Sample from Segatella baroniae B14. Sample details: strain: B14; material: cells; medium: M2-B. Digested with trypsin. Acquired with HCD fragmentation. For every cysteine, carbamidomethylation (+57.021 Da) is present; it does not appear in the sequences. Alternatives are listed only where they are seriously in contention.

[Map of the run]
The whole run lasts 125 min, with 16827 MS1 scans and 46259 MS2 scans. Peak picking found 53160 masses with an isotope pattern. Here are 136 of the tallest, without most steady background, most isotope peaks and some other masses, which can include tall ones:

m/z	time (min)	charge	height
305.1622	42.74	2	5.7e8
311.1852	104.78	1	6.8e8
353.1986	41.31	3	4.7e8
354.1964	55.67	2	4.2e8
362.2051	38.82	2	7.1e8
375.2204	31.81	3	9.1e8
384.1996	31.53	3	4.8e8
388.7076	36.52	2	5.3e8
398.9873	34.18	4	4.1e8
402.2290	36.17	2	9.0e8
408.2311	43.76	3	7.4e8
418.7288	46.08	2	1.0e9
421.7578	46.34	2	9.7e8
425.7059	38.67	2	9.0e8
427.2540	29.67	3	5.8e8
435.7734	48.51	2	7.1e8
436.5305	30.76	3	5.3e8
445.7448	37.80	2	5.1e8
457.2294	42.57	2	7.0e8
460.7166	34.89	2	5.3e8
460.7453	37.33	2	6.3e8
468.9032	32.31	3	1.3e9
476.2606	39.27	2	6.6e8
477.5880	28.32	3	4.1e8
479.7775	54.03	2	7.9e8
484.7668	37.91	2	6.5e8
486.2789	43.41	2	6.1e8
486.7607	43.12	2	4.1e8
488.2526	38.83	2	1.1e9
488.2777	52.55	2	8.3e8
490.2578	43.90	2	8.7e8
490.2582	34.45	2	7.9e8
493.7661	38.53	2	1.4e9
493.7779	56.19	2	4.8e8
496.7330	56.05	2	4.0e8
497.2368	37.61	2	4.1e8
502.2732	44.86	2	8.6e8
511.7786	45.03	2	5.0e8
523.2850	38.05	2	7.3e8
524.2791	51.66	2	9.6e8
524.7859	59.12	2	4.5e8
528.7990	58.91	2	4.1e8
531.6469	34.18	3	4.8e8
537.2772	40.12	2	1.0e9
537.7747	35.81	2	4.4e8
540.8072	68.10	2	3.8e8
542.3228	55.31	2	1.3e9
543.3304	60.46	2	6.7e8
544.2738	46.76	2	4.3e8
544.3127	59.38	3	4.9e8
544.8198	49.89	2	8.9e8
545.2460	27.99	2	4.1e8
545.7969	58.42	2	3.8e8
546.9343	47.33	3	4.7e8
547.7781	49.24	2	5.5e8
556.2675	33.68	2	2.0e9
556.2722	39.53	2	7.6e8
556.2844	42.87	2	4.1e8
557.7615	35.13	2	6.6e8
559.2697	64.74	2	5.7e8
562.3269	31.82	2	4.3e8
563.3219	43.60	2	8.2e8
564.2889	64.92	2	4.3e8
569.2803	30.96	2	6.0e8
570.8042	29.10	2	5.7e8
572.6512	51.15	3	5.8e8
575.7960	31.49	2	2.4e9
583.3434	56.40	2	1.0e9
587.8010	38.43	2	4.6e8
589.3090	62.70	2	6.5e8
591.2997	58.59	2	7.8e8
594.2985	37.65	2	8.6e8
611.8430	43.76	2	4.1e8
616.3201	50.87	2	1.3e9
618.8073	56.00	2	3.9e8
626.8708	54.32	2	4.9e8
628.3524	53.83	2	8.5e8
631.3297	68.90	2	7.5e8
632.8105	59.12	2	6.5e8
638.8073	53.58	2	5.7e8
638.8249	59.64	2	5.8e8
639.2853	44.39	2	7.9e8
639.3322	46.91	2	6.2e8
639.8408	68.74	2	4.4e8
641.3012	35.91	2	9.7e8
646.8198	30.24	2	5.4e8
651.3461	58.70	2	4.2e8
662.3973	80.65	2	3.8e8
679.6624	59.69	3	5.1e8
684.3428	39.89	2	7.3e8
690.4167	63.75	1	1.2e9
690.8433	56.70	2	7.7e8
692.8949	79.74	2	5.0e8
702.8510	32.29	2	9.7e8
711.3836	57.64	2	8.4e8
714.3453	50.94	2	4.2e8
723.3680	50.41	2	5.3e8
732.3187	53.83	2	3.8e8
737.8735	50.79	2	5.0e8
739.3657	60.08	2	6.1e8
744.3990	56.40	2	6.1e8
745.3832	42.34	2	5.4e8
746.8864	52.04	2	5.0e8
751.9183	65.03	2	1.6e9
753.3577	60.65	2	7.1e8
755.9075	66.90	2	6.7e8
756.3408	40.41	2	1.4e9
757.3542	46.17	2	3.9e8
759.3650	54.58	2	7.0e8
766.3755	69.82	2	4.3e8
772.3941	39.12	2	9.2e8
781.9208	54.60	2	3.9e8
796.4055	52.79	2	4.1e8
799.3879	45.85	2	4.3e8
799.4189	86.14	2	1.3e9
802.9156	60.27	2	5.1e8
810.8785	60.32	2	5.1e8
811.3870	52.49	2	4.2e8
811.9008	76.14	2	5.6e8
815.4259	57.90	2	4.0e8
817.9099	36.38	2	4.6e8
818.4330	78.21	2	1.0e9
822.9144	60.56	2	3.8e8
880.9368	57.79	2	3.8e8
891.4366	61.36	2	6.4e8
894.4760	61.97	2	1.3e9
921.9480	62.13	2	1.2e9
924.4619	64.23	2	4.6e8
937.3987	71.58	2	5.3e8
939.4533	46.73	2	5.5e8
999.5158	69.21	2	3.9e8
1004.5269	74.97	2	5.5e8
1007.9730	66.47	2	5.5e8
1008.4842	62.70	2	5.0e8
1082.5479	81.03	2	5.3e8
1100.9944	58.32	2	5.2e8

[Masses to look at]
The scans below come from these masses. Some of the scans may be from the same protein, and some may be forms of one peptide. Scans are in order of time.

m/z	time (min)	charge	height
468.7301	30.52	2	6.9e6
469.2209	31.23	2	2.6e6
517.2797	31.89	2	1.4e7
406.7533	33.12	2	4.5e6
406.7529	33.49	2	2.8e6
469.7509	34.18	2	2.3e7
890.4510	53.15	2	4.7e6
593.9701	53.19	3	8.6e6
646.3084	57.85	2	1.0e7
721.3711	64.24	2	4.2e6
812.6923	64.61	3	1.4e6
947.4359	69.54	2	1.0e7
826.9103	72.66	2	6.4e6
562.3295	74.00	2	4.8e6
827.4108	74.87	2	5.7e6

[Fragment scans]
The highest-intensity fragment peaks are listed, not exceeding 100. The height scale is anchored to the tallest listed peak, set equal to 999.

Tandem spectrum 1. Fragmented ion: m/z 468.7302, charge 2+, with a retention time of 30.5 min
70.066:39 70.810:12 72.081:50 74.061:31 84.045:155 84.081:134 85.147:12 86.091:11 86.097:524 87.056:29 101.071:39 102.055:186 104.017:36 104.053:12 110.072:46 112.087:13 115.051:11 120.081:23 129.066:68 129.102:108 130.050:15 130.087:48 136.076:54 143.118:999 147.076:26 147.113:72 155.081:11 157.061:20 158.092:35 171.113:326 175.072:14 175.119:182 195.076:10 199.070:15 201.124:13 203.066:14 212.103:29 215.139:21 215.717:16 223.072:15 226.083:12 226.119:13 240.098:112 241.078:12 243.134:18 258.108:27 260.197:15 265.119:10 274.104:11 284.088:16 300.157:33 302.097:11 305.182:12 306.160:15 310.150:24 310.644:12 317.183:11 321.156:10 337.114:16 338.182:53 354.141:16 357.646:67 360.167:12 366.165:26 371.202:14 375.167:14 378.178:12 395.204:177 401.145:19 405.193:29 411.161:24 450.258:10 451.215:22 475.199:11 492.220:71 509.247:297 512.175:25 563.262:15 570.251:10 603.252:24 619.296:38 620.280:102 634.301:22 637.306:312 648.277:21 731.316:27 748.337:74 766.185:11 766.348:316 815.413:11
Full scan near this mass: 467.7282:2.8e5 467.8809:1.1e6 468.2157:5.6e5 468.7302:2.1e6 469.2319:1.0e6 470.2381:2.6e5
What each peak is: {"y1 +R": 175.119, "y2 +Y": 338.182, "y3 +G": 395.204, "y4 +N": 509.247, "y5 +Q": 637.306, "y6 +E": 766.348, "b2 +GL": 171.113, "b3 +E": 300.157, "y1-NH3": 158.092, "y2-NH3": 321.156, "y3-NH3": 378.178, "y4-NH3": 492.220, "y5-NH3": 620.280, "y5-NH3(2+)": 310.644, "y6-H2O": 748.337, "y6-NH3(2+)": 375.167, "a2": 143.118, "int. LE-CO": 215.139, "int. EQ-H2O": 240.098, "int. LE": 243.134, "int. EQ": 258.108, "imm E-H2O": 84.045, "imm L/I": 86.097, "imm N": 87.056, "imm Q": 101.071, "imm E": 102.055, "imm R-NH3": 112.087, "imm Y": 136.076}
Sequence: GLEQNGYR (prob. 99%)
Protein: Uncharacterized protein (PBR_1252, D8DTK1, Segatella baroniae)

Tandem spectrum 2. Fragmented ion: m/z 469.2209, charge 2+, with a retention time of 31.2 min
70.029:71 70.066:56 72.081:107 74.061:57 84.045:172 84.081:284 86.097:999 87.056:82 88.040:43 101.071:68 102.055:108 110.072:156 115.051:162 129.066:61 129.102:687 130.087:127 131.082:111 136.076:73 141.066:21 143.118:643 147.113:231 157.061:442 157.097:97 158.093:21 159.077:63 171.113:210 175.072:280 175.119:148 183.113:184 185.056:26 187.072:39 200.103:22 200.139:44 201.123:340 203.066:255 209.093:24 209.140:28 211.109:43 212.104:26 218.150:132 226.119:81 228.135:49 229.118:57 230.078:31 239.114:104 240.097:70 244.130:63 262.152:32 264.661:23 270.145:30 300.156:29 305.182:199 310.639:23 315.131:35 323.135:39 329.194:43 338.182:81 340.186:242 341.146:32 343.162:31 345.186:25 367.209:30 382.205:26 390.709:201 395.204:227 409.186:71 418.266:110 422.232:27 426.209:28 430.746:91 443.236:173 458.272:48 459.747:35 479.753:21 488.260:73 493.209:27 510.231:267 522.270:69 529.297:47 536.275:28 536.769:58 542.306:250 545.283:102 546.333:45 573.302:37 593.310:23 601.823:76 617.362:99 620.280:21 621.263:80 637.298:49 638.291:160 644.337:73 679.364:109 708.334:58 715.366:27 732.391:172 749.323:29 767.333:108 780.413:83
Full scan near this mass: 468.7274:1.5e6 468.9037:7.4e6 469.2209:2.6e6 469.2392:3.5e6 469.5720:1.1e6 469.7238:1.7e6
Against scan 1, this peptide measures about 0.98 Da heavier. The peaks in common include that scan's b2, b3, y1, y2 and y3. Shifted by that mass: scan 1's y4 to 510.231, y5 to 638.291, y6 to 767.333.
What each peak is: {"y1 +R": 175.119, "y2 +Y": 338.182, "y3 +G": 395.204, "y4 +N(+0.98)": 510.231, "y5 +Q": 638.291, "y6 +E": 767.333, "b2 +GL": 171.113, "b3 +E": 300.156, "y1-NH3": 158.093, "y4-NH3": 493.209, "y5-NH3": 621.263, "y6-H2O": 749.323, "a2": 143.118, "imm E-H2O": 84.045, "imm L/I": 86.097, "imm Q": 101.071, "imm E": 102.055, "imm Y": 136.076}
Sequence: GLEQN(+0.98)GYR (prob. 99%)
Protein: Uncharacterized protein (PBR_1252, D8DTK1, Segatella baroniae)

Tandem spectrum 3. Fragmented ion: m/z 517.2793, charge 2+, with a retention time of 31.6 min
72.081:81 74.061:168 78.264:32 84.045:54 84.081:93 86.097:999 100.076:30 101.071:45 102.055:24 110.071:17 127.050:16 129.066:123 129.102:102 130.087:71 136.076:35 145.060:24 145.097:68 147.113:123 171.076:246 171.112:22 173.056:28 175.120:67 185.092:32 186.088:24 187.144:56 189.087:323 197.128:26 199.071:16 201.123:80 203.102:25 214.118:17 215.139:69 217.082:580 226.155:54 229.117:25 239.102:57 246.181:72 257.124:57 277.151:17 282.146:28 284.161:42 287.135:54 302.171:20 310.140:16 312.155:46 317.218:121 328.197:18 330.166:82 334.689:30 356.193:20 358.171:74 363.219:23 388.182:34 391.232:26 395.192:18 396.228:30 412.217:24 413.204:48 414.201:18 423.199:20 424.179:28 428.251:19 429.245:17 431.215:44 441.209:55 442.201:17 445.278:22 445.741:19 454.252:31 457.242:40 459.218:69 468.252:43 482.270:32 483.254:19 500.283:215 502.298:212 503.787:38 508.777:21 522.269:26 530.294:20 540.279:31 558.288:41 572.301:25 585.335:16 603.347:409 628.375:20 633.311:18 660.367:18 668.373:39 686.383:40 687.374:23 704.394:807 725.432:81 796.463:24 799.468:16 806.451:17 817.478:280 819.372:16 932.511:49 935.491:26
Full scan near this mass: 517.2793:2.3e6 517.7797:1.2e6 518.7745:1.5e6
What each peak is: {"y1 +K": 147.113, "y2 +V": 246.181, "y3 +A": 317.218, "y4 +Q": 445.278, "y5 +G": 502.298, "y6 +T": 603.347, "y7 +T": 704.394, "y8 +I": 817.478, "y9 +D": 932.511, "b2 +TD": 217.082, "b3 +I": 330.166, "b4 +T": 431.215, "y1-H2O": 129.102, "y1-NH3": 130.087, "y4-NH3": 428.251, "y6-H2O": 585.335, "y7-H2O": 686.383, "y7-NH3": 687.374, "y8-H2O": 799.468, "b2-H2O": 199.071, "b3-H2O": 312.155, "b4-H2O": 413.204, "a1": 74.061, "a2": 189.087, "int. AV": 171.112, "int. TT-H2O": 185.092, "int. GQ": 186.088, "int. IT-CO": 187.144, "int. IT-H2O": 197.128, "int. DI-CO": 201.123, "int. TT": 203.102, "int. IT": 215.139, "int. DI": 229.117, "int. GQA": 257.124, "int. TGQ": 287.135, "int. GQAV": 356.193, "int. TGQA": 358.171, "int. TTGQ": 388.182, "imm V": 72.081, "imm Q-NH3": 84.045, "imm K-NH3": 84.081, "imm L/I": 86.097, "imm Q": 101.071}
Sequence: TDITTGQAVK (prob. 99%)
Protein: Uncharacterized protein (PBR_1252, D8DTK1, Segatella baroniae)

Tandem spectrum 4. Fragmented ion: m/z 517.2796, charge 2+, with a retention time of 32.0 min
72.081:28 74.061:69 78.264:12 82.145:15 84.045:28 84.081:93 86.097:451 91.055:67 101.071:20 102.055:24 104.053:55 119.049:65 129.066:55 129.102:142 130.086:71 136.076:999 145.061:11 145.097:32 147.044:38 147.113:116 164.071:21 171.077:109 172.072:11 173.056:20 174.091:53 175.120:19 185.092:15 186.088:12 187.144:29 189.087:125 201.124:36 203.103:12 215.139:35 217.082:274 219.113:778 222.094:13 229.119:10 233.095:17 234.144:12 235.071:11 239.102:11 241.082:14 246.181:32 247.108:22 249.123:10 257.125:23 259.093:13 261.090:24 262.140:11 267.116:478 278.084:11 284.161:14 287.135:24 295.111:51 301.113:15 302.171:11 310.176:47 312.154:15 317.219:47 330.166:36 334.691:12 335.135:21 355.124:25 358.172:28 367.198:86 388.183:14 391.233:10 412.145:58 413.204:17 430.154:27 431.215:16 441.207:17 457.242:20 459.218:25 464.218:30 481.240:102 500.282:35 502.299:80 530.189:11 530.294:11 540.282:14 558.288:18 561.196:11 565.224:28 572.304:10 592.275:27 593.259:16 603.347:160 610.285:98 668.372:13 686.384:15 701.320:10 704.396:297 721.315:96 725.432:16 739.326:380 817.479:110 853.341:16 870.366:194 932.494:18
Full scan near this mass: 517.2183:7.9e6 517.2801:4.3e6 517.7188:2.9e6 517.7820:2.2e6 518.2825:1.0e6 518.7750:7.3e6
The same precursor as scan 3 and at about the same time. Recurring here: that scan's b4, y1, y2, y3, y5, y6, y7 and y8.
What each peak is: {"y1 +K": 147.113, "y2 +V": 246.181, "y3 +A": 317.219, "y5 +GQ": 502.299, "y6 +T": 603.347, "y7 +T": 704.396, "y8 +I": 817.479, "b2 +TD": 217.082, "b3 +I": 330.166, "b4 +T": 431.215, "y1-H2O": 129.102, "y1-NH3": 130.086, "y7-H2O": 686.384, "b3-H2O": 312.154, "b4-H2O": 413.204, "a1": 74.061, "a2": 189.087, "int. GQA": 257.125, "int. TGQ": 287.135, "int. TGQA": 358.172, "int. TTGQ": 388.183, "imm V": 72.081, "imm Q-NH3": 84.045, "imm K-NH3": 84.081, "imm L/I": 86.097, "imm Q": 101.071}
Sequence: TDITTGQAVK (prob. 99%)
Protein: Uncharacterized protein (PBR_1252, D8DTK1, Segatella baroniae)

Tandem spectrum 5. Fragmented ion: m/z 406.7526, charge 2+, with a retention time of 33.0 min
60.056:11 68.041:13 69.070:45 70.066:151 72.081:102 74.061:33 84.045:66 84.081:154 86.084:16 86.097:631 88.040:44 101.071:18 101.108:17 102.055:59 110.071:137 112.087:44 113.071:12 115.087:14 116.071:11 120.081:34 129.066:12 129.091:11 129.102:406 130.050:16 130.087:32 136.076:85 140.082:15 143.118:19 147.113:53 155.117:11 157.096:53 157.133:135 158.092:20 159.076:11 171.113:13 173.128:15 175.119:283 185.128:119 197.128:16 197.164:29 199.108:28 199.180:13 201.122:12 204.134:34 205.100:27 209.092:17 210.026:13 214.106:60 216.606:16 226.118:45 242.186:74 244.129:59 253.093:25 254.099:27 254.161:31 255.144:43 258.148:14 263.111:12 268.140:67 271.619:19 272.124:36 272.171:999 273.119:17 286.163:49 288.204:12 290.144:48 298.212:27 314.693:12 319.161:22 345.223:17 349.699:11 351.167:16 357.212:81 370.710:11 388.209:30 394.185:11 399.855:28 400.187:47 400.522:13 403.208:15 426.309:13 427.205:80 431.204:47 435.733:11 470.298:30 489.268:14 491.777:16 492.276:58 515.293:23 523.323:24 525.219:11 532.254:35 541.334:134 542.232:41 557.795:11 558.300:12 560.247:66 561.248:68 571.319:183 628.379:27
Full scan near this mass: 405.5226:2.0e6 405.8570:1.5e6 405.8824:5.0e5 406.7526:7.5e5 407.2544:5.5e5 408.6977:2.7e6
What each peak is: {"y1 +R": 175.119, "y2 +P": 272.171, "y4 +KD": 515.293, "y4(2+)": 258.148, "y5 +I": 628.379, "y5(2+)": 314.693, "b2 +AL": 185.128, "b3 +I": 298.212, "b4 +K": 426.309, "b5 +D": 541.334, "y1-NH3": 158.092, "y2-H2O": 254.161, "y2-NH3": 255.144, "b5-H2O": 523.323, "a2": 157.133, "int. IK": 242.186, "int. KD": 244.129, "int. IKD": 357.212, "int. LIKD": 470.298, "imm P": 70.066, "imm K-NH3": 84.081, "imm L/I": 86.097, "imm D": 88.040, "imm K": 101.108, "imm R-NH3": 112.087}
Sequence: ALIKDPR (prob. 90%)
Protein: Uncharacterized protein (PBR_1252, D8DTK1, Segatella baroniae)

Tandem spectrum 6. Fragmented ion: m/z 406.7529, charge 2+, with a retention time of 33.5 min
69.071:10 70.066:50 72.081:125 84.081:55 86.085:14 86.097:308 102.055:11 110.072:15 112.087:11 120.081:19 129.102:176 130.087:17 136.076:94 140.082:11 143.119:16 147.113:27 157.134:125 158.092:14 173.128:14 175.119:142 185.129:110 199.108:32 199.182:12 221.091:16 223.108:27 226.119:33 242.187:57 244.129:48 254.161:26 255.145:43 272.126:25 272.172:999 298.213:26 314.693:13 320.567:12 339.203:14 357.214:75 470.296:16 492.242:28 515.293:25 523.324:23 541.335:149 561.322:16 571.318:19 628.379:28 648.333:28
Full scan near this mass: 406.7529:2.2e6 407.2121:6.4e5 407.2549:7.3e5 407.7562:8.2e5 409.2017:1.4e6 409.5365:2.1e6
Same precursor as scan 5 and at about the same time. The peaks in common include scan 5's b2, b3, b5, y1, y2, y4, y5 and y5(2+).
What each peak is: {"y1 +R": 175.119, "y2 +P": 272.172, "y4 +KD": 515.293, "y5 +I": 628.379, "y5(2+)": 314.693, "b2 +AL": 185.129, "b3 +I": 298.213, "b5 +KD": 541.335, "y1-NH3": 158.092, "y2-H2O": 254.161, "y2-NH3": 255.145, "b5-H2O": 523.324, "a2": 157.134, "int. IK": 242.187, "int. KD": 244.129, "int. IKD": 357.214, "int. LIKD": 470.296, "imm P": 70.066, "imm K-NH3": 84.081, "imm L/I": 86.097, "imm R-NH3": 112.087}
Sequence: ALIKDPR (prob. 90%)
Protein: Uncharacterized protein (PBR_1252, D8DTK1, Segatella baroniae)

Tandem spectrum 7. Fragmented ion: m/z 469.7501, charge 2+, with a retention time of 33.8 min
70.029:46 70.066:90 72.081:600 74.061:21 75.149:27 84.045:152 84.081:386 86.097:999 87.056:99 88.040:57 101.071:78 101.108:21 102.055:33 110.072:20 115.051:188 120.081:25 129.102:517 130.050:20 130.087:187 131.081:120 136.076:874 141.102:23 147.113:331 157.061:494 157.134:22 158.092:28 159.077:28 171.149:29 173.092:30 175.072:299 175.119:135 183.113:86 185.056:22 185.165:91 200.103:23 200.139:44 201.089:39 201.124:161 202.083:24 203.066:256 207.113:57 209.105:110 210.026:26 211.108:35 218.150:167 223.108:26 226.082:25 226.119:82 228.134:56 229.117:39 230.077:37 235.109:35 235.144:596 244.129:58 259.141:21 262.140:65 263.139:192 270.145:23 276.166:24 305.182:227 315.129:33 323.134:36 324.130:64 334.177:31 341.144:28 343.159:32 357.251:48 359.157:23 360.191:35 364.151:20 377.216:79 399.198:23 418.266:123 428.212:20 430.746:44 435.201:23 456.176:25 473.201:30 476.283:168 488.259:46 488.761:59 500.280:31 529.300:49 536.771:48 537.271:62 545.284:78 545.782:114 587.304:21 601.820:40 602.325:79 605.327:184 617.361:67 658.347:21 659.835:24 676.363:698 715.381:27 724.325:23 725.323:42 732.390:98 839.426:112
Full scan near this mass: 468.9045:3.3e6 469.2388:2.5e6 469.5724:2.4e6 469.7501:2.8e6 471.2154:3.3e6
What each peak is: {"y1 +R": 175.119, "y2 +T": 276.166, "y3 +T": 377.216, "y4 +V": 476.283, "y5 +E": 605.327, "y6 +A": 676.363, "y7 +Y": 839.426, "b2 +VY": 263.139, "b3 +A": 334.177, "y1-NH3": 158.092, "y2-NH3": 259.141, "y3-NH3": 360.191, "y6-H2O": 658.347, "a2": 235.144, "int. YAE": 364.151, "imm V": 72.081, "imm T": 74.061, "imm E-H2O": 84.045, "imm E": 102.055, "imm Y": 136.076}
Sequence: VYAEVTTR (prob. 99%)
Protein: Uncharacterized protein (PBR_1252, D8DTK1, Segatella baroniae)
Apparently also in the isolation window: SDLNDKDAQLSAK (3+, m/z 468.90): y1 147.113, b2 203.066, y2 218.150, y3 305.182, y4 418.266, y6 617.361, y7 732.390

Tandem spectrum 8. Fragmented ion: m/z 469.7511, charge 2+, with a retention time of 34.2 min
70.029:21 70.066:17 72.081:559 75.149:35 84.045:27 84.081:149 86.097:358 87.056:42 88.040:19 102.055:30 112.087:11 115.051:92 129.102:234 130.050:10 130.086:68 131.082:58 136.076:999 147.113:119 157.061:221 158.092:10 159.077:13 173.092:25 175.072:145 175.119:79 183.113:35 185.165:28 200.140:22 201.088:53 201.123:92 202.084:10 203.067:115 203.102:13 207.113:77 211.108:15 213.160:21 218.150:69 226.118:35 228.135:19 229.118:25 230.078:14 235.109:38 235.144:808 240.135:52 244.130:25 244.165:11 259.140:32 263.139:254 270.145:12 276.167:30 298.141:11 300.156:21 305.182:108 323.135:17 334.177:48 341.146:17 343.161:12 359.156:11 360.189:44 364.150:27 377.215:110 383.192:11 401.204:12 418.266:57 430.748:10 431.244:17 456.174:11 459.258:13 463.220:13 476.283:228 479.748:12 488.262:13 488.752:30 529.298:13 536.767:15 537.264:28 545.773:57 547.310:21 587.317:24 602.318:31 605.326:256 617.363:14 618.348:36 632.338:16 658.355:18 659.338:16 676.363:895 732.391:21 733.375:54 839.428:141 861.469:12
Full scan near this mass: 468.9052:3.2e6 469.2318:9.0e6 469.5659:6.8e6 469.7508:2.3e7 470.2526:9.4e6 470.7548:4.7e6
Same precursor as scan 7 and at about the same time. Shared peaks include scan 7's b3, y1, y2, y3, y4, y5, y6 and y7.
What each peak is: {"y1 +R": 175.119, "y2 +T": 276.167, "y3 +T": 377.215, "y4 +V": 476.283, "y5 +E": 605.326, "y6 +A": 676.363, "y7 +Y": 839.428, "b2 +VY": 263.139, "b3 +A": 334.177, "b4 +E": 463.220, "y1-NH3": 158.092, "y2-NH3": 259.140, "y3-NH3": 360.189, "y4-NH3": 459.258, "y5-H2O": 587.317, "y6-H2O": 658.355, "y6-NH3": 659.338, "a2": 235.144, "int. AE-CO": 173.092, "int. VT-H2O": 183.113, "int. AE": 201.088, "int. VT": 201.123, "int. TT": 203.102, "int. YA-CO": 207.113, "int. EV-H2O": 211.108, "int. EV": 229.118, "int. YA": 235.109, "int. AEV": 300.156, "int. YAE": 364.150, "int. AEVT": 401.204, "imm V": 72.081, "imm E-H2O": 84.045, "imm E": 102.055, "imm R-NH3": 112.087, "imm Y": 136.076}
Sequence: VYAEVTTR (prob. 99%)
Protein: Uncharacterized protein (PBR_1252, D8DTK1, Segatella baroniae)
Apparently also in the isolation window: SDLNDKDAQLSAK (3+, m/z 468.90): y1 147.113, b2 203.067, y2 218.150, y3 305.182, y4 418.266, y6 617.363, y7 732.391

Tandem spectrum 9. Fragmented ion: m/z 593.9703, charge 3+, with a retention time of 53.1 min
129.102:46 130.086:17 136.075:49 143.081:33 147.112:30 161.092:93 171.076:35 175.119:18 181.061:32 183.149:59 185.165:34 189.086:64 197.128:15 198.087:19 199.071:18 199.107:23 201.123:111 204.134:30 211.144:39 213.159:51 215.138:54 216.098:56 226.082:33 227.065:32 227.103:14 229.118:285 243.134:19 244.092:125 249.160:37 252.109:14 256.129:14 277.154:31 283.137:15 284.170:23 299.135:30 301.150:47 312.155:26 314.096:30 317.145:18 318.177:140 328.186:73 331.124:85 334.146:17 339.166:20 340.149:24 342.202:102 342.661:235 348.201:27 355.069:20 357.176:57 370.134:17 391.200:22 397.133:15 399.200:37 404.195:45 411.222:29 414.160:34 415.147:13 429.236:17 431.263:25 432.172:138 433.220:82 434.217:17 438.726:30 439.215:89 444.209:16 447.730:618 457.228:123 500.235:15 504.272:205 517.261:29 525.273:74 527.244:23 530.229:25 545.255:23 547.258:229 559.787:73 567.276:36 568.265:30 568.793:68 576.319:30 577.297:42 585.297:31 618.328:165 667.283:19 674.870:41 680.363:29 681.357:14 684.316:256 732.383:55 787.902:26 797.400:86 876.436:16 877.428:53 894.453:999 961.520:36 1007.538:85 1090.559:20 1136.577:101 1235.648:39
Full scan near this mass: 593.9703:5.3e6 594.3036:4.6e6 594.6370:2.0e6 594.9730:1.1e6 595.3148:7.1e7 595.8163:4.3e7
What each peak is: {"y1 +R": 175.119, "y6": 547.258, "y7 +H": 684.316, "y7(2+)": 342.661, "y8 +I": 797.400, "y8(2+)": 399.200, "y9 +P": 894.453, "y9(2+)": 447.730, "y10 +I": 1007.538, "y10(2+)": 504.272, "y11 +E": 1136.577, "y11(2+)": 568.793, "y12 +V": 1235.648, "y12(2+)": 618.328, "y13(2+) +I": 674.870, "y14(2+) +D": 732.383, "b2 +TS": 189.086, "b3 +Q": 317.145, "b4 +D": 432.172, "b5 +I": 545.255, "y6-NH3": 530.229, "y7-NH3": 667.283, "y7-NH3(2+)": 334.146, "y9-H2O": 876.436, "y9-NH3": 877.428, "y9-H2O(2+)": 438.726, "y9-NH3(2+)": 439.215, "y11-H2O(2+)": 559.787, "y15-NH3(2+)": 787.902, "b2-H2O": 171.076, "b3-H2O": 299.135, "b4-H2O": 414.160, "b4-NH3": 415.147, "b5-H2O": 527.244, "a2": 161.092, "a5": 517.261, "int. IP-CO": 183.149, "int. IV-CO": 185.165, "int. SQ-H2O": 198.087, "int. DI-CO": 201.123, "int. IP": 211.144, "int. IV": 213.159, "int. EI-CO": 215.138, "int. SQ": 216.098, "int. DI": 229.118, "int. EI": 243.134, "int. QD": 244.092, "int. HN": 252.109, "int. DIV": 328.186, "int. SQD": 331.124, "int. IVE": 342.202, "int. PIH": 348.201, "int. QDI": 357.176, "int. SQDI": 444.209, "int. DIVE": 457.228}
Sequence: TSQDIVEIPIHNGSGGR (prob. 99%)
Protein: Uncharacterized protein (PBR_1252, D8DTK1, Segatella baroniae)

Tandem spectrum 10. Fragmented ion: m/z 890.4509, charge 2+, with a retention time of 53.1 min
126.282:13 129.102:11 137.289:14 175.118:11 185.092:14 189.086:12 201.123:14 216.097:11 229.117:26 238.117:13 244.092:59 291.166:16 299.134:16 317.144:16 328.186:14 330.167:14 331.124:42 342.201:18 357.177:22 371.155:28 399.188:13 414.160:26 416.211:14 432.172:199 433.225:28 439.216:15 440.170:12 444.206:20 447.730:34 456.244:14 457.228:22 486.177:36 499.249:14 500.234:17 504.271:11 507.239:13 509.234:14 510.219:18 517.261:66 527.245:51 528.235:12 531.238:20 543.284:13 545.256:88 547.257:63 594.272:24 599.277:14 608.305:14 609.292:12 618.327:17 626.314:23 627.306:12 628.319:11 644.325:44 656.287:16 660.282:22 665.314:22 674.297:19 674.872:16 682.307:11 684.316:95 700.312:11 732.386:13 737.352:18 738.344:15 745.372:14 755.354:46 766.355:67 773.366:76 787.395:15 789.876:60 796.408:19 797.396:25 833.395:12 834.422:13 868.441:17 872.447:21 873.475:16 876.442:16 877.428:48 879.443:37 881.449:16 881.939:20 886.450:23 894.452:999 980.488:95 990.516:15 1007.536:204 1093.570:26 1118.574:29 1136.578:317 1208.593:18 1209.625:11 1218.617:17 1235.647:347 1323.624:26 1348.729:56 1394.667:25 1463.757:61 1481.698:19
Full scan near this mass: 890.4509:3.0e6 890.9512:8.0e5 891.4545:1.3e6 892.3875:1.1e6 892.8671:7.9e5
Same neutral mass as scan 9, at another charge and at about the same time. Shared peaks include scan 9's y9(2+), y10, y10(2+), y11, y12, y12(2+), y13(2+) and y14(2+).
What each peak is: {"y1 +R": 175.118, "y6": 547.257, "y7 +H": 684.316, "y8 +I": 797.396, "y9 +P": 894.452, "y9(2+)": 447.730, "y10 +I": 1007.536, "y10(2+)": 504.271, "y11 +E": 1136.578, "y12 +V": 1235.647, "y12(2+)": 618.327, "y13 +I": 1348.729, "y13(2+)": 674.872, "y14 +D": 1463.757, "y14(2+)": 732.386, "y15(2+) +Q": 796.408, "b2 +TS": 189.086, "b3 +Q": 317.144, "b4 +D": 432.172, "b5 +I": 545.256, "b6 +V": 644.325, "b7 +E": 773.366, "b8 +I": 886.450, "y9-H2O": 876.442, "y9-NH3": 877.428, "y9-NH3(2+)": 439.216, "y10-NH3": 990.516, "y11-H2O": 1118.574, "y12-NH3": 1218.617, "b3-H2O": 299.134, "b4-H2O": 414.160, "b5-H2O": 527.245, "b5-NH3": 528.235, "b6-H2O": 626.314, "b7-H2O": 755.354, "b8-H2O": 868.441, "a5": 517.261, "a7": 745.372, "prec-H2O(2+)": 881.449, "prec-NH3(2+)": 881.939, "int. DI-CO": 201.123, "int. SQ": 216.097, "int. DI": 229.117, "int. QD": 244.092, "int. DIV": 328.186, "int. SQD": 331.124, "int. IVE": 342.201, "int. QDI": 357.177, "int. SQDI": 444.206, "int. QDIV": 456.244, "int. DIVE": 457.228}
Sequence: TSQDIVEIPIHNGSGGR (prob. 99%)
Protein: Uncharacterized protein (PBR_1252, D8DTK1, Segatella baroniae)

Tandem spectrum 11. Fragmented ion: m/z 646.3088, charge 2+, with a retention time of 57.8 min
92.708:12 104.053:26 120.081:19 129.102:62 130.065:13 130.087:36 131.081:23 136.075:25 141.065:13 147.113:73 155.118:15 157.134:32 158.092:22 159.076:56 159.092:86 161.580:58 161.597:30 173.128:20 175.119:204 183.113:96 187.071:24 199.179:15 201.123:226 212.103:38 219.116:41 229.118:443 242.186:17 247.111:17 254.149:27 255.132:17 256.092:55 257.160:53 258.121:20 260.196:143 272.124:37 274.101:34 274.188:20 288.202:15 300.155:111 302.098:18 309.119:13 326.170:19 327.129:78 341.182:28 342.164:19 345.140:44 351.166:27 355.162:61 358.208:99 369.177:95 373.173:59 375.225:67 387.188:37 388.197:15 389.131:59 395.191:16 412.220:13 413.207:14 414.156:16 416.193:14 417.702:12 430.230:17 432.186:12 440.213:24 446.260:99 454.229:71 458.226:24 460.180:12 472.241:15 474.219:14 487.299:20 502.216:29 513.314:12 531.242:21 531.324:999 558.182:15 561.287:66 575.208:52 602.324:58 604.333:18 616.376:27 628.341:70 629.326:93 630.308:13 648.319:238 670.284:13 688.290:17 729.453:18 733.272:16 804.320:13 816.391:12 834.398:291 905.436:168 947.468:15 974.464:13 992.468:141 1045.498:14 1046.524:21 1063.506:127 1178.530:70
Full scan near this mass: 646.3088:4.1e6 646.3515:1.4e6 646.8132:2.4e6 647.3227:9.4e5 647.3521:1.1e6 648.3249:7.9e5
What each peak is: {"y1 +K": 147.113, "y2 +L": 260.196, "y3 +D": 375.225, "y4 +A": 446.260, "y5 +D": 561.287, "y6 +S": 648.319, "y7 +W": 834.398, "y7(2+)": 417.702, "y8 +A": 905.436, "y9 +S": 992.468, "y10 +A": 1063.506, "y11 +D": 1178.530, "b2 +LD": 229.118, "b3 +A": 300.155, "b4 +S": 387.188, "b5 +A": 458.226, "y1-H2O": 129.102, "y1-NH3": 130.087, "y2-H2O": 242.186, "y6-H2O": 630.308, "y7-H2O": 816.391, "y9-H2O": 974.464, "y10-H2O": 1045.498, "b4-H2O": 369.177, "b5-H2O": 440.213, "a2": 201.123, "a5": 430.230, "int. AS-CO": 131.081, "int. AS-H2O": 141.065, "int. AS": 159.076, "int. DA": 187.071, "int. DAS-H2O": 256.092, "int. AW": 258.121, "int. DAS": 274.101, "int. DAD": 302.098, "int. DASA": 345.140, "int. SDAD": 389.131, "int. ASAW": 416.193, "int. SAWS": 432.186, "int. AWSD": 460.180, "imm W": 159.092}
Sequence: LDASAWSDADLK (prob. 99%)
Protein: Uncharacterized protein (PBR_1252, D8DTK1, Segatella baroniae)

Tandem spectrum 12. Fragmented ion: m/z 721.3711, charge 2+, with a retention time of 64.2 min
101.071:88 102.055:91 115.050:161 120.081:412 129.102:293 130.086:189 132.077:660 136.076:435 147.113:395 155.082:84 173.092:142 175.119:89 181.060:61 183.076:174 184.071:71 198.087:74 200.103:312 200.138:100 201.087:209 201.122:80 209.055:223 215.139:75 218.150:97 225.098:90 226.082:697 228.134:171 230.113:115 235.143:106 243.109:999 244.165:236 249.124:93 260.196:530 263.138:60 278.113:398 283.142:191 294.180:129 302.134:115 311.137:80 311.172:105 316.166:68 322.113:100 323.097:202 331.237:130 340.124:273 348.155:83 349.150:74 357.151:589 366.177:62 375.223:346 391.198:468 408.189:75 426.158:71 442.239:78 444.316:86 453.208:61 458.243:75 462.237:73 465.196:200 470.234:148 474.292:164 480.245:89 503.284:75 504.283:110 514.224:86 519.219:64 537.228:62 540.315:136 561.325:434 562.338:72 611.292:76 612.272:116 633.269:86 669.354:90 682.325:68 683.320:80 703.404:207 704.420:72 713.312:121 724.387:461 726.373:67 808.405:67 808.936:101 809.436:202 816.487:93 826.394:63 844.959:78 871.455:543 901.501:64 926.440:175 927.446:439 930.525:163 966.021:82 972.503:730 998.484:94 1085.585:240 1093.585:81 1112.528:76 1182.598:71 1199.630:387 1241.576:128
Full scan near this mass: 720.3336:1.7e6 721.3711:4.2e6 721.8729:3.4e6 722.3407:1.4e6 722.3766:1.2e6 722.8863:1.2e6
What each peak is: {"y1 +K": 147.113, "y2 +I": 260.196, "y3 +D": 375.223, "y4 +V": 474.292, "y5 +S": 561.325, "y6 +Y": 724.387, "y7 +F": 871.455, "y8 +T": 972.503, "y9 +L": 1085.585, "y10 +N": 1199.630, "b2 +NQ": 243.109, "b3 +N": 357.151, "b4 +L": 470.234, "y1-H2O": 129.102, "y1-NH3": 130.086, "y10-NH3": 1182.598, "b2-H2O": 225.098, "b2-NH3": 226.082, "b3-NH3": 340.124, "b4-NH3": 453.208, "a4": 442.239, "int. NL-CO": 200.138, "int. LT": 215.139, "int. NL": 228.134, "int. TF": 249.124, "int. FY-CO": 283.142, "int. SVD": 302.134, "int. FY": 311.137, "int. YSVD": 465.196, "imm Q": 101.071, "imm F": 120.081, "imm Y": 136.076}
Sequence: NQNLTFYSVDIK (prob. 99%)
Protein: Uncharacterized protein (PBR_1252, D8DTK1, Segatella baroniae)
Apparently also in the isolation window: AQENAPFAMADFK (2+, m/z 720.33): b2 200.103, y2 294.180, y4 480.245, b5 514.224, y6 682.325, y8 926.440

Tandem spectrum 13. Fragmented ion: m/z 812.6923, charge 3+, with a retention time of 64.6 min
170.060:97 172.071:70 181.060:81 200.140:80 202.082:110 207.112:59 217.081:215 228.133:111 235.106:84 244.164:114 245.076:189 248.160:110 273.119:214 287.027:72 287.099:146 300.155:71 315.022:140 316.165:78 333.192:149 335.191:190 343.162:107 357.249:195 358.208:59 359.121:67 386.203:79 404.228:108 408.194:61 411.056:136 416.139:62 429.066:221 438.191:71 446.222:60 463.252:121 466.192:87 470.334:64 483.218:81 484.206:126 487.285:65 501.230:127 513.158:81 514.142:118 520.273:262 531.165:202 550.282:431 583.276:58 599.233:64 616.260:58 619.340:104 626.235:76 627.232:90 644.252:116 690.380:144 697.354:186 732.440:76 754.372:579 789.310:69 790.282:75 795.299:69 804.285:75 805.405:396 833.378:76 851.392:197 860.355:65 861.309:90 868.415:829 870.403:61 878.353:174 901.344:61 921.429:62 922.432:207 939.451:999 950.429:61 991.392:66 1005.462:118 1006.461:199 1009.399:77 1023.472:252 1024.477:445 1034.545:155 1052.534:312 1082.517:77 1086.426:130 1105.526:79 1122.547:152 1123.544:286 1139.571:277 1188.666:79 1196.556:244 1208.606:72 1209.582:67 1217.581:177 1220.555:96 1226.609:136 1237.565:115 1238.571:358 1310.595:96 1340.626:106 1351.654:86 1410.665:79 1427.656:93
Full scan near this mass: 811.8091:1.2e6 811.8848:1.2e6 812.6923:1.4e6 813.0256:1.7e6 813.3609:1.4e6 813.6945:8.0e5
What each peak is: {"y2 +TK": 248.160, "y3 +S": 335.191, "y4 +Q": 463.252, "y5 +S": 550.282, "y6 +F": 697.354, "y7 +G": 754.372, "y8 +N": 868.415, "y9 +A": 939.451, "y10 +L": 1052.534, "y11 +S": 1139.571, "y12 +S": 1226.609, "y13 +N": 1340.626, "y14 +S": 1427.656, "b2 +DE": 245.076, "b3 +N": 359.121, "b4 +G": 416.139, "b5 +D": 531.165, "b6 +I": 644.252, "b8 +YA": 878.353, "b9 +M": 1009.399, "y4-NH3": 446.222, "y8-NH3": 851.392, "y9-H2O": 921.429, "y9-NH3": 922.432, "y11-NH3": 1122.547, "y12-H2O": 1208.606, "y12-NH3": 1209.582, "y14-NH3": 1410.665, "b5-H2O": 513.158, "b5-NH3": 514.142, "b6-H2O": 626.235, "b6-NH3": 627.232, "b7-H2O": 789.310, "b7-NH3": 790.282, "b8-H2O": 860.355, "b9-H2O": 991.392, "a2": 217.081, "a6": 616.260, "int. NG": 172.071, "int. SN": 202.082, "int. YA-CO": 207.112, "int. YA": 235.106, "int. NGD": 287.099, "int. SLAN": 386.203}
Sequence: DENGDIYAMSNSSLANGFSQSTK (prob. 99%)
Protein: Uncharacterized protein (PBR_1252, D8DTK1, Segatella baroniae)

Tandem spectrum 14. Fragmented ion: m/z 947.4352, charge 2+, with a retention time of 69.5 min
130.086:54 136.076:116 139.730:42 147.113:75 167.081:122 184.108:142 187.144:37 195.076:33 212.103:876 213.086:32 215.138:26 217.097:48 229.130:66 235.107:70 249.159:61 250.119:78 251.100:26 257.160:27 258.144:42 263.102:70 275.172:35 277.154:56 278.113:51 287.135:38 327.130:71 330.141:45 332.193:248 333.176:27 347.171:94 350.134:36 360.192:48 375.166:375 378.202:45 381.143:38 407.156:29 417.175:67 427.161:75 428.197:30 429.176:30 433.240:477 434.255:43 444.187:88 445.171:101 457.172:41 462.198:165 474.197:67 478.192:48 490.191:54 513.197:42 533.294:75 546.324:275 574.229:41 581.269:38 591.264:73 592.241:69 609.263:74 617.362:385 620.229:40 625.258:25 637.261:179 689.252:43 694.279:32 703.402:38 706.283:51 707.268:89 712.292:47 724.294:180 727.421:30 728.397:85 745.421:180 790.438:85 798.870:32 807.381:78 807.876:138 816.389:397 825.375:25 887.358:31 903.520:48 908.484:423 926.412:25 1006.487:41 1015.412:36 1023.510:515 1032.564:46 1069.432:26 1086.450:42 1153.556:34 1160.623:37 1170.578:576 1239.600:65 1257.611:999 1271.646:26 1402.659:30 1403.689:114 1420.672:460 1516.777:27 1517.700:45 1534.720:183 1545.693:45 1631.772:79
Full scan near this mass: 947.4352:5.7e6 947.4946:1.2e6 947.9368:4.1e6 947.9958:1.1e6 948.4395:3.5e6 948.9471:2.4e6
What each peak is: {"y1 +K": 147.113, "y2 +Q": 275.172, "y3 +G": 332.193, "y4 +T": 433.240, "y5 +L": 546.324, "y6 +A": 617.362, "y7 +Q": 745.421, "y8 +Y": 908.484, "y9 +D": 1023.510, "y10 +F": 1170.578, "y11 +S": 1257.611, "y12 +Y": 1420.672, "y13 +N": 1534.720, "y14 +P": 1631.772, "y14(2+)": 816.389, "b2 +FD": 263.102, "b4 +PN": 474.197, "b5 +Y": 637.261, "b6 +S": 724.294, "y1-NH3": 130.086, "y2-H2O": 257.160, "y2-NH3": 258.144, "y7-NH3": 728.397, "y9-NH3": 1006.487, "y10-NH3": 1153.556, "y11-H2O": 1239.600, "y12-H2O": 1402.659, "y13-NH3": 1517.700, "y14-H2O(2+)": 807.381, "y14-NH3(2+)": 807.876, "b4-NH3": 457.172, "b5-NH3": 620.229, "b6-H2O": 706.283, "b6-NH3": 707.268, "a2": 235.107, "a5": 609.263, "int. PN-CO": 184.108, "int. LT-CO": 187.144, "int. PN": 212.103, "int. DP": 213.086, "int. LT": 215.138, "int. NY-CO": 250.119, "int. YS": 251.100, "int. NY": 278.113, "int. TGQ": 287.135, "int. DPN": 327.130, "int. SFD": 350.134, "int. PNY": 375.166, "int. DYQ": 407.156, "int. PNYS": 462.198, "int. DYQA": 478.192, "int. DPNY": 490.191, "int. YSFD": 513.197, "imm Y": 136.076}
Sequence: FDPNYSFDYQALTGQK (prob. 99%)
Protein: Uncharacterized protein (PBR_1252, D8DTK1, Segatella baroniae)

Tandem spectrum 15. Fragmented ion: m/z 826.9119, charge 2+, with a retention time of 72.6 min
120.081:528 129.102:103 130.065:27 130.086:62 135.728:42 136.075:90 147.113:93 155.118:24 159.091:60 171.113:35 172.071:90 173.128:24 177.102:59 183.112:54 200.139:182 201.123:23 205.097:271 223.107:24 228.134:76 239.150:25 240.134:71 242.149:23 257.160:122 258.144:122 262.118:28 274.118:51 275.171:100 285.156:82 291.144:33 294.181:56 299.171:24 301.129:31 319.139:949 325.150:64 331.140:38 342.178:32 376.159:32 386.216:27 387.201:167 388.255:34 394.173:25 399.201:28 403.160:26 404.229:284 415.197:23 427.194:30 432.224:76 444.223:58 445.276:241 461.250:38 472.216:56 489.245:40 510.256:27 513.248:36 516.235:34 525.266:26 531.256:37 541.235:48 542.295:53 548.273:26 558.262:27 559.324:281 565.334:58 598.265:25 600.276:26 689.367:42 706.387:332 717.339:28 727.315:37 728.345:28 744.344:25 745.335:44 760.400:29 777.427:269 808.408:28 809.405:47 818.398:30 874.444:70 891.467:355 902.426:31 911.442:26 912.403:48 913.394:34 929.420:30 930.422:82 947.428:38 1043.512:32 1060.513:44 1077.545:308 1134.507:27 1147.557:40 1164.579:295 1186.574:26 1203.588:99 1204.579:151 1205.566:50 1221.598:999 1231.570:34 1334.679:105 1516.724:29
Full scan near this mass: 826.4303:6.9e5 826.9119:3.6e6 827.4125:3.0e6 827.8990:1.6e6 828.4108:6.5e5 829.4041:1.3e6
What each peak is: {"y1 +K": 147.113, "y2 +Q": 275.171, "y3 +L": 388.255, "y4 +G": 445.276, "y5 +N": 559.324, "y6 +F": 706.387, "y7 +A": 777.427, "y8 +N": 891.467, "y9 +W": 1077.545, "y10 +S": 1164.579, "y11 +G": 1221.598, "y12 +I": 1334.679, "b2 +FG": 205.097, "b3 +N": 319.139, "b4 +I": 432.224, "b5 +G": 489.245, "b9": 947.428, "y1-H2O": 129.102, "y1-NH3": 130.086, "y2-H2O": 257.160, "y2-NH3": 258.144, "y5-NH3": 542.295, "y6-NH3": 689.367, "y7-NH3": 760.400, "y8-NH3": 874.444, "y9-NH3": 1060.513, "y10-NH3": 1147.557, "y11-H2O": 1203.588, "y11-NH3": 1204.579, "b3-H2O": 301.129, "b4-NH3": 415.197, "b5-NH3": 472.216, "b6-H2O": 558.262, "b7-H2O": 744.344, "b7-NH3": 745.335, "b9-H2O": 929.420, "a2": 177.102, "a3": 291.144, "a4": 404.229, "a5": 461.250, "prec-NH3(2+)": 818.398, "int. IG": 171.113, "int. GN": 172.071, "int. NI-CO": 200.139, "int. NI": 228.134, "int. LQ": 242.149, "int. FN": 262.118, "int. SW": 274.118, "int. GNI": 285.156, "int. GLQ": 299.171, "int. GSW": 331.140, "int. GNIG": 342.178, "int. IGSW": 444.223, "imm F": 120.081, "imm W": 159.091}
Sequence: FGNIGSWNAFNGLQK (prob. 99%)
Protein: Uncharacterized protein (PBR_1252, D8DTK1, Segatella baroniae)

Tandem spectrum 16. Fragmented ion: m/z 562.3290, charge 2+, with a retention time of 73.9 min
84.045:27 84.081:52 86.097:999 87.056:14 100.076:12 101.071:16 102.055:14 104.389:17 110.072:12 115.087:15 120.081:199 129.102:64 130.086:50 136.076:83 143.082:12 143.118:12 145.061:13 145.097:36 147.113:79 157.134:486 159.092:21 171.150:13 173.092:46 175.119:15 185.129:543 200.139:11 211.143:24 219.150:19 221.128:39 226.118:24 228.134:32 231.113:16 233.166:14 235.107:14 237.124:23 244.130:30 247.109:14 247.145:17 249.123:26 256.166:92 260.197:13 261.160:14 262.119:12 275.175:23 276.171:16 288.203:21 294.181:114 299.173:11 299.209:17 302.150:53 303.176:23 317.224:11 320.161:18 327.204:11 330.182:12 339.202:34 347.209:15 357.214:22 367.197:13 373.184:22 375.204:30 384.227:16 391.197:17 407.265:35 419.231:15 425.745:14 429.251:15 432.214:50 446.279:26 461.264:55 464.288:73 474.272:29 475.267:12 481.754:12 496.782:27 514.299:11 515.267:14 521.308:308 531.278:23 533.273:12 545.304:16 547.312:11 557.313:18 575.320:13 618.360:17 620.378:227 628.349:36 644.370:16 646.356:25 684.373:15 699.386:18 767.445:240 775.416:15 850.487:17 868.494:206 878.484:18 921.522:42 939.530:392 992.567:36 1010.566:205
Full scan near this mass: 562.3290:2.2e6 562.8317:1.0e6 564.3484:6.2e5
What each peak is: {"y1 +K": 147.113, "y2 +F": 294.181, "y3 +L": 407.265, "y4 +G": 464.288, "y5 +G": 521.308, "y5(2+)": 261.160, "y6 +V": 620.378, "y7 +F": 767.445, "y7(2+)": 384.227, "y8 +T": 868.494, "y9 +A": 939.530, "y10 +A": 1010.566, "b2 +IA": 185.129, "b3 +A": 256.166, "b4 +T": 357.214, "y1-H2O": 129.102, "y1-NH3": 130.086, "y2-H2O": 276.171, "y4-H2O": 446.279, "y8-H2O": 850.487, "y8-H2O(2+)": 425.745, "y9-H2O": 921.522, "y9-H2O(2+)": 461.264, "y10-H2O(2+)": 496.782, "b4-H2O": 339.202, "b8-H2O": 699.386, "a2": 157.134, "int. AA-CO": 115.087, "int. AA": 143.082, "int. AT-CO": 145.097, "int. AT": 173.092, "int. FV-CO": 219.150, "int. TF-CO": 221.128, "int. AAT-H2O": 226.118, "int. GGL": 228.134, "int. TF-H2O": 231.113, "int. AAT": 244.130, "int. FV": 247.145, "int. TF": 249.123, "int. ATF-H2O": 302.150, "int. ATF": 320.161, "int. VGGL": 327.204, "int. GGLF": 375.204, "int. AATF": 391.197, "int. ATFV": 419.231, "imm K-NH3": 84.081, "imm L/I": 86.097, "imm F": 120.081}
Sequence: IAATFVGGLFK (prob. 99%)
Protein: Uncharacterized protein (PBR_1252, D8DTK1, Segatella baroniae)

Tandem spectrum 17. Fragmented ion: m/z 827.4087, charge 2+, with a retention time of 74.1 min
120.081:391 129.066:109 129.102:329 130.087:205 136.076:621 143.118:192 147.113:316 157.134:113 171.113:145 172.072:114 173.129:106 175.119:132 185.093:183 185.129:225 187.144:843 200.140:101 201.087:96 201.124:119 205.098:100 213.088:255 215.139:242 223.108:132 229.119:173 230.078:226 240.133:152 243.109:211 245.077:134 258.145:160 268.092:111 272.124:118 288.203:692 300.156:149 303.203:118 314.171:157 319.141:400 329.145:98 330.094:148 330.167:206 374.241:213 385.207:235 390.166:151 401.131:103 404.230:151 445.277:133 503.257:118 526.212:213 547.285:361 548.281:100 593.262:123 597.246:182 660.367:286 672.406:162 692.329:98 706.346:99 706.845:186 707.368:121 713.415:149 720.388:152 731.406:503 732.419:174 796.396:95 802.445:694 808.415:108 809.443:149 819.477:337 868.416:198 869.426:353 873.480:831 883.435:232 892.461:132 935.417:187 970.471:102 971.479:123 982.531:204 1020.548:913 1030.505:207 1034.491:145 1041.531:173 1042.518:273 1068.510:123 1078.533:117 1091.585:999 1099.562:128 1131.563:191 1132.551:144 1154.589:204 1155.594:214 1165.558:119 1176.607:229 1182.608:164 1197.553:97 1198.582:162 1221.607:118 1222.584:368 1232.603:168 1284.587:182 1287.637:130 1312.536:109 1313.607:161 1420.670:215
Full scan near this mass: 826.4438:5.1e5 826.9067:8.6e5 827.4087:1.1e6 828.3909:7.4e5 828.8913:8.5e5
Relative to scan 15, the neutral mass is about 0.99 Da heavier. Shared peaks include that scan's b2, b3, y1 and y4. Shifted by that mass: scan 15's y6 to 707.368, y8 to 892.461, y9 to 1078.533, y10 to 1165.558, y11 to 1222.584.
What each peak is: {"y1 +K": 147.113, "y4 +GLQ": 445.277, "y6 +FN(+0.98)": 707.368, "y8 +NA": 892.461, "y9 +W": 1078.533, "y10 +S": 1165.558, "y11 +G": 1222.584, "b2 +FG": 205.098, "b3 +N": 319.141, "y1-H2O": 129.102, "y1-NH3": 130.087, "y2-NH3": 258.145, "imm F": 120.081}
Sequence: FGNIGSWNAFN(+0.98)GLQK (prob. 85%)
Protein: Uncharacterized protein (PBR_1252, D8DTK1, Segatella baroniae)

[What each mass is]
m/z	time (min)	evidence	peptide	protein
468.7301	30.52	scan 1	GLEQNGYR	Uncharacterized protein (D8DTK1)
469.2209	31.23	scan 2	GLEQN(+0.98)GYR	Uncharacterized protein (D8DTK1)
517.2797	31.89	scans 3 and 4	TDITTGQAVK	Uncharacterized protein (D8DTK1)
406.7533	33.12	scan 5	ALIKDPR	Uncharacterized protein (D8DTK1)
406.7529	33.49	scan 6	ALIKDPR	Uncharacterized protein (D8DTK1)
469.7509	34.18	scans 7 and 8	VYAEVTTR	Uncharacterized protein (D8DTK1)
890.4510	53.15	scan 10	TSQDIVEIPIHNGSGGR	Uncharacterized protein (D8DTK1)
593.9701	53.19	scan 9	TSQDIVEIPIHNGSGGR	Uncharacterized protein (D8DTK1)
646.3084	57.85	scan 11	LDASAWSDADLK	Uncharacterized protein (D8DTK1)
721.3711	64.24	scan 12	NQNLTFYSVDIK	Uncharacterized protein (D8DTK1)
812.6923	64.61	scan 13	DENGDIYAMSNSSLANGFSQSTK	Uncharacterized protein (D8DTK1)
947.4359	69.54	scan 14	FDPNYSFDYQALTGQK	Uncharacterized protein (D8DTK1)
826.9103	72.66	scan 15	FGNIGSWNAFNGLQK	Uncharacterized protein (D8DTK1)
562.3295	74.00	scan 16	IAATFVGGLFK	Uncharacterized protein (D8DTK1)
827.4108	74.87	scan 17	FGNIGSWNAFN(+0.98)GLQK	Uncharacterized protein (D8DTK1)

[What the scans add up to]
- Scans 1, 2, 3, 4, 5, 6, 7, 8, 9, 10, 11, 12, 13, 14, 15, 16 and 17: 11 peptides of Uncharacterized protein (PBR_1252, D8DTK1, Segatella baroniae). These scans cover residues 77-84, 150-161, 229-273, 287-302, 314-333, 343-359, 385-394 and 398-408 of its 410 residues.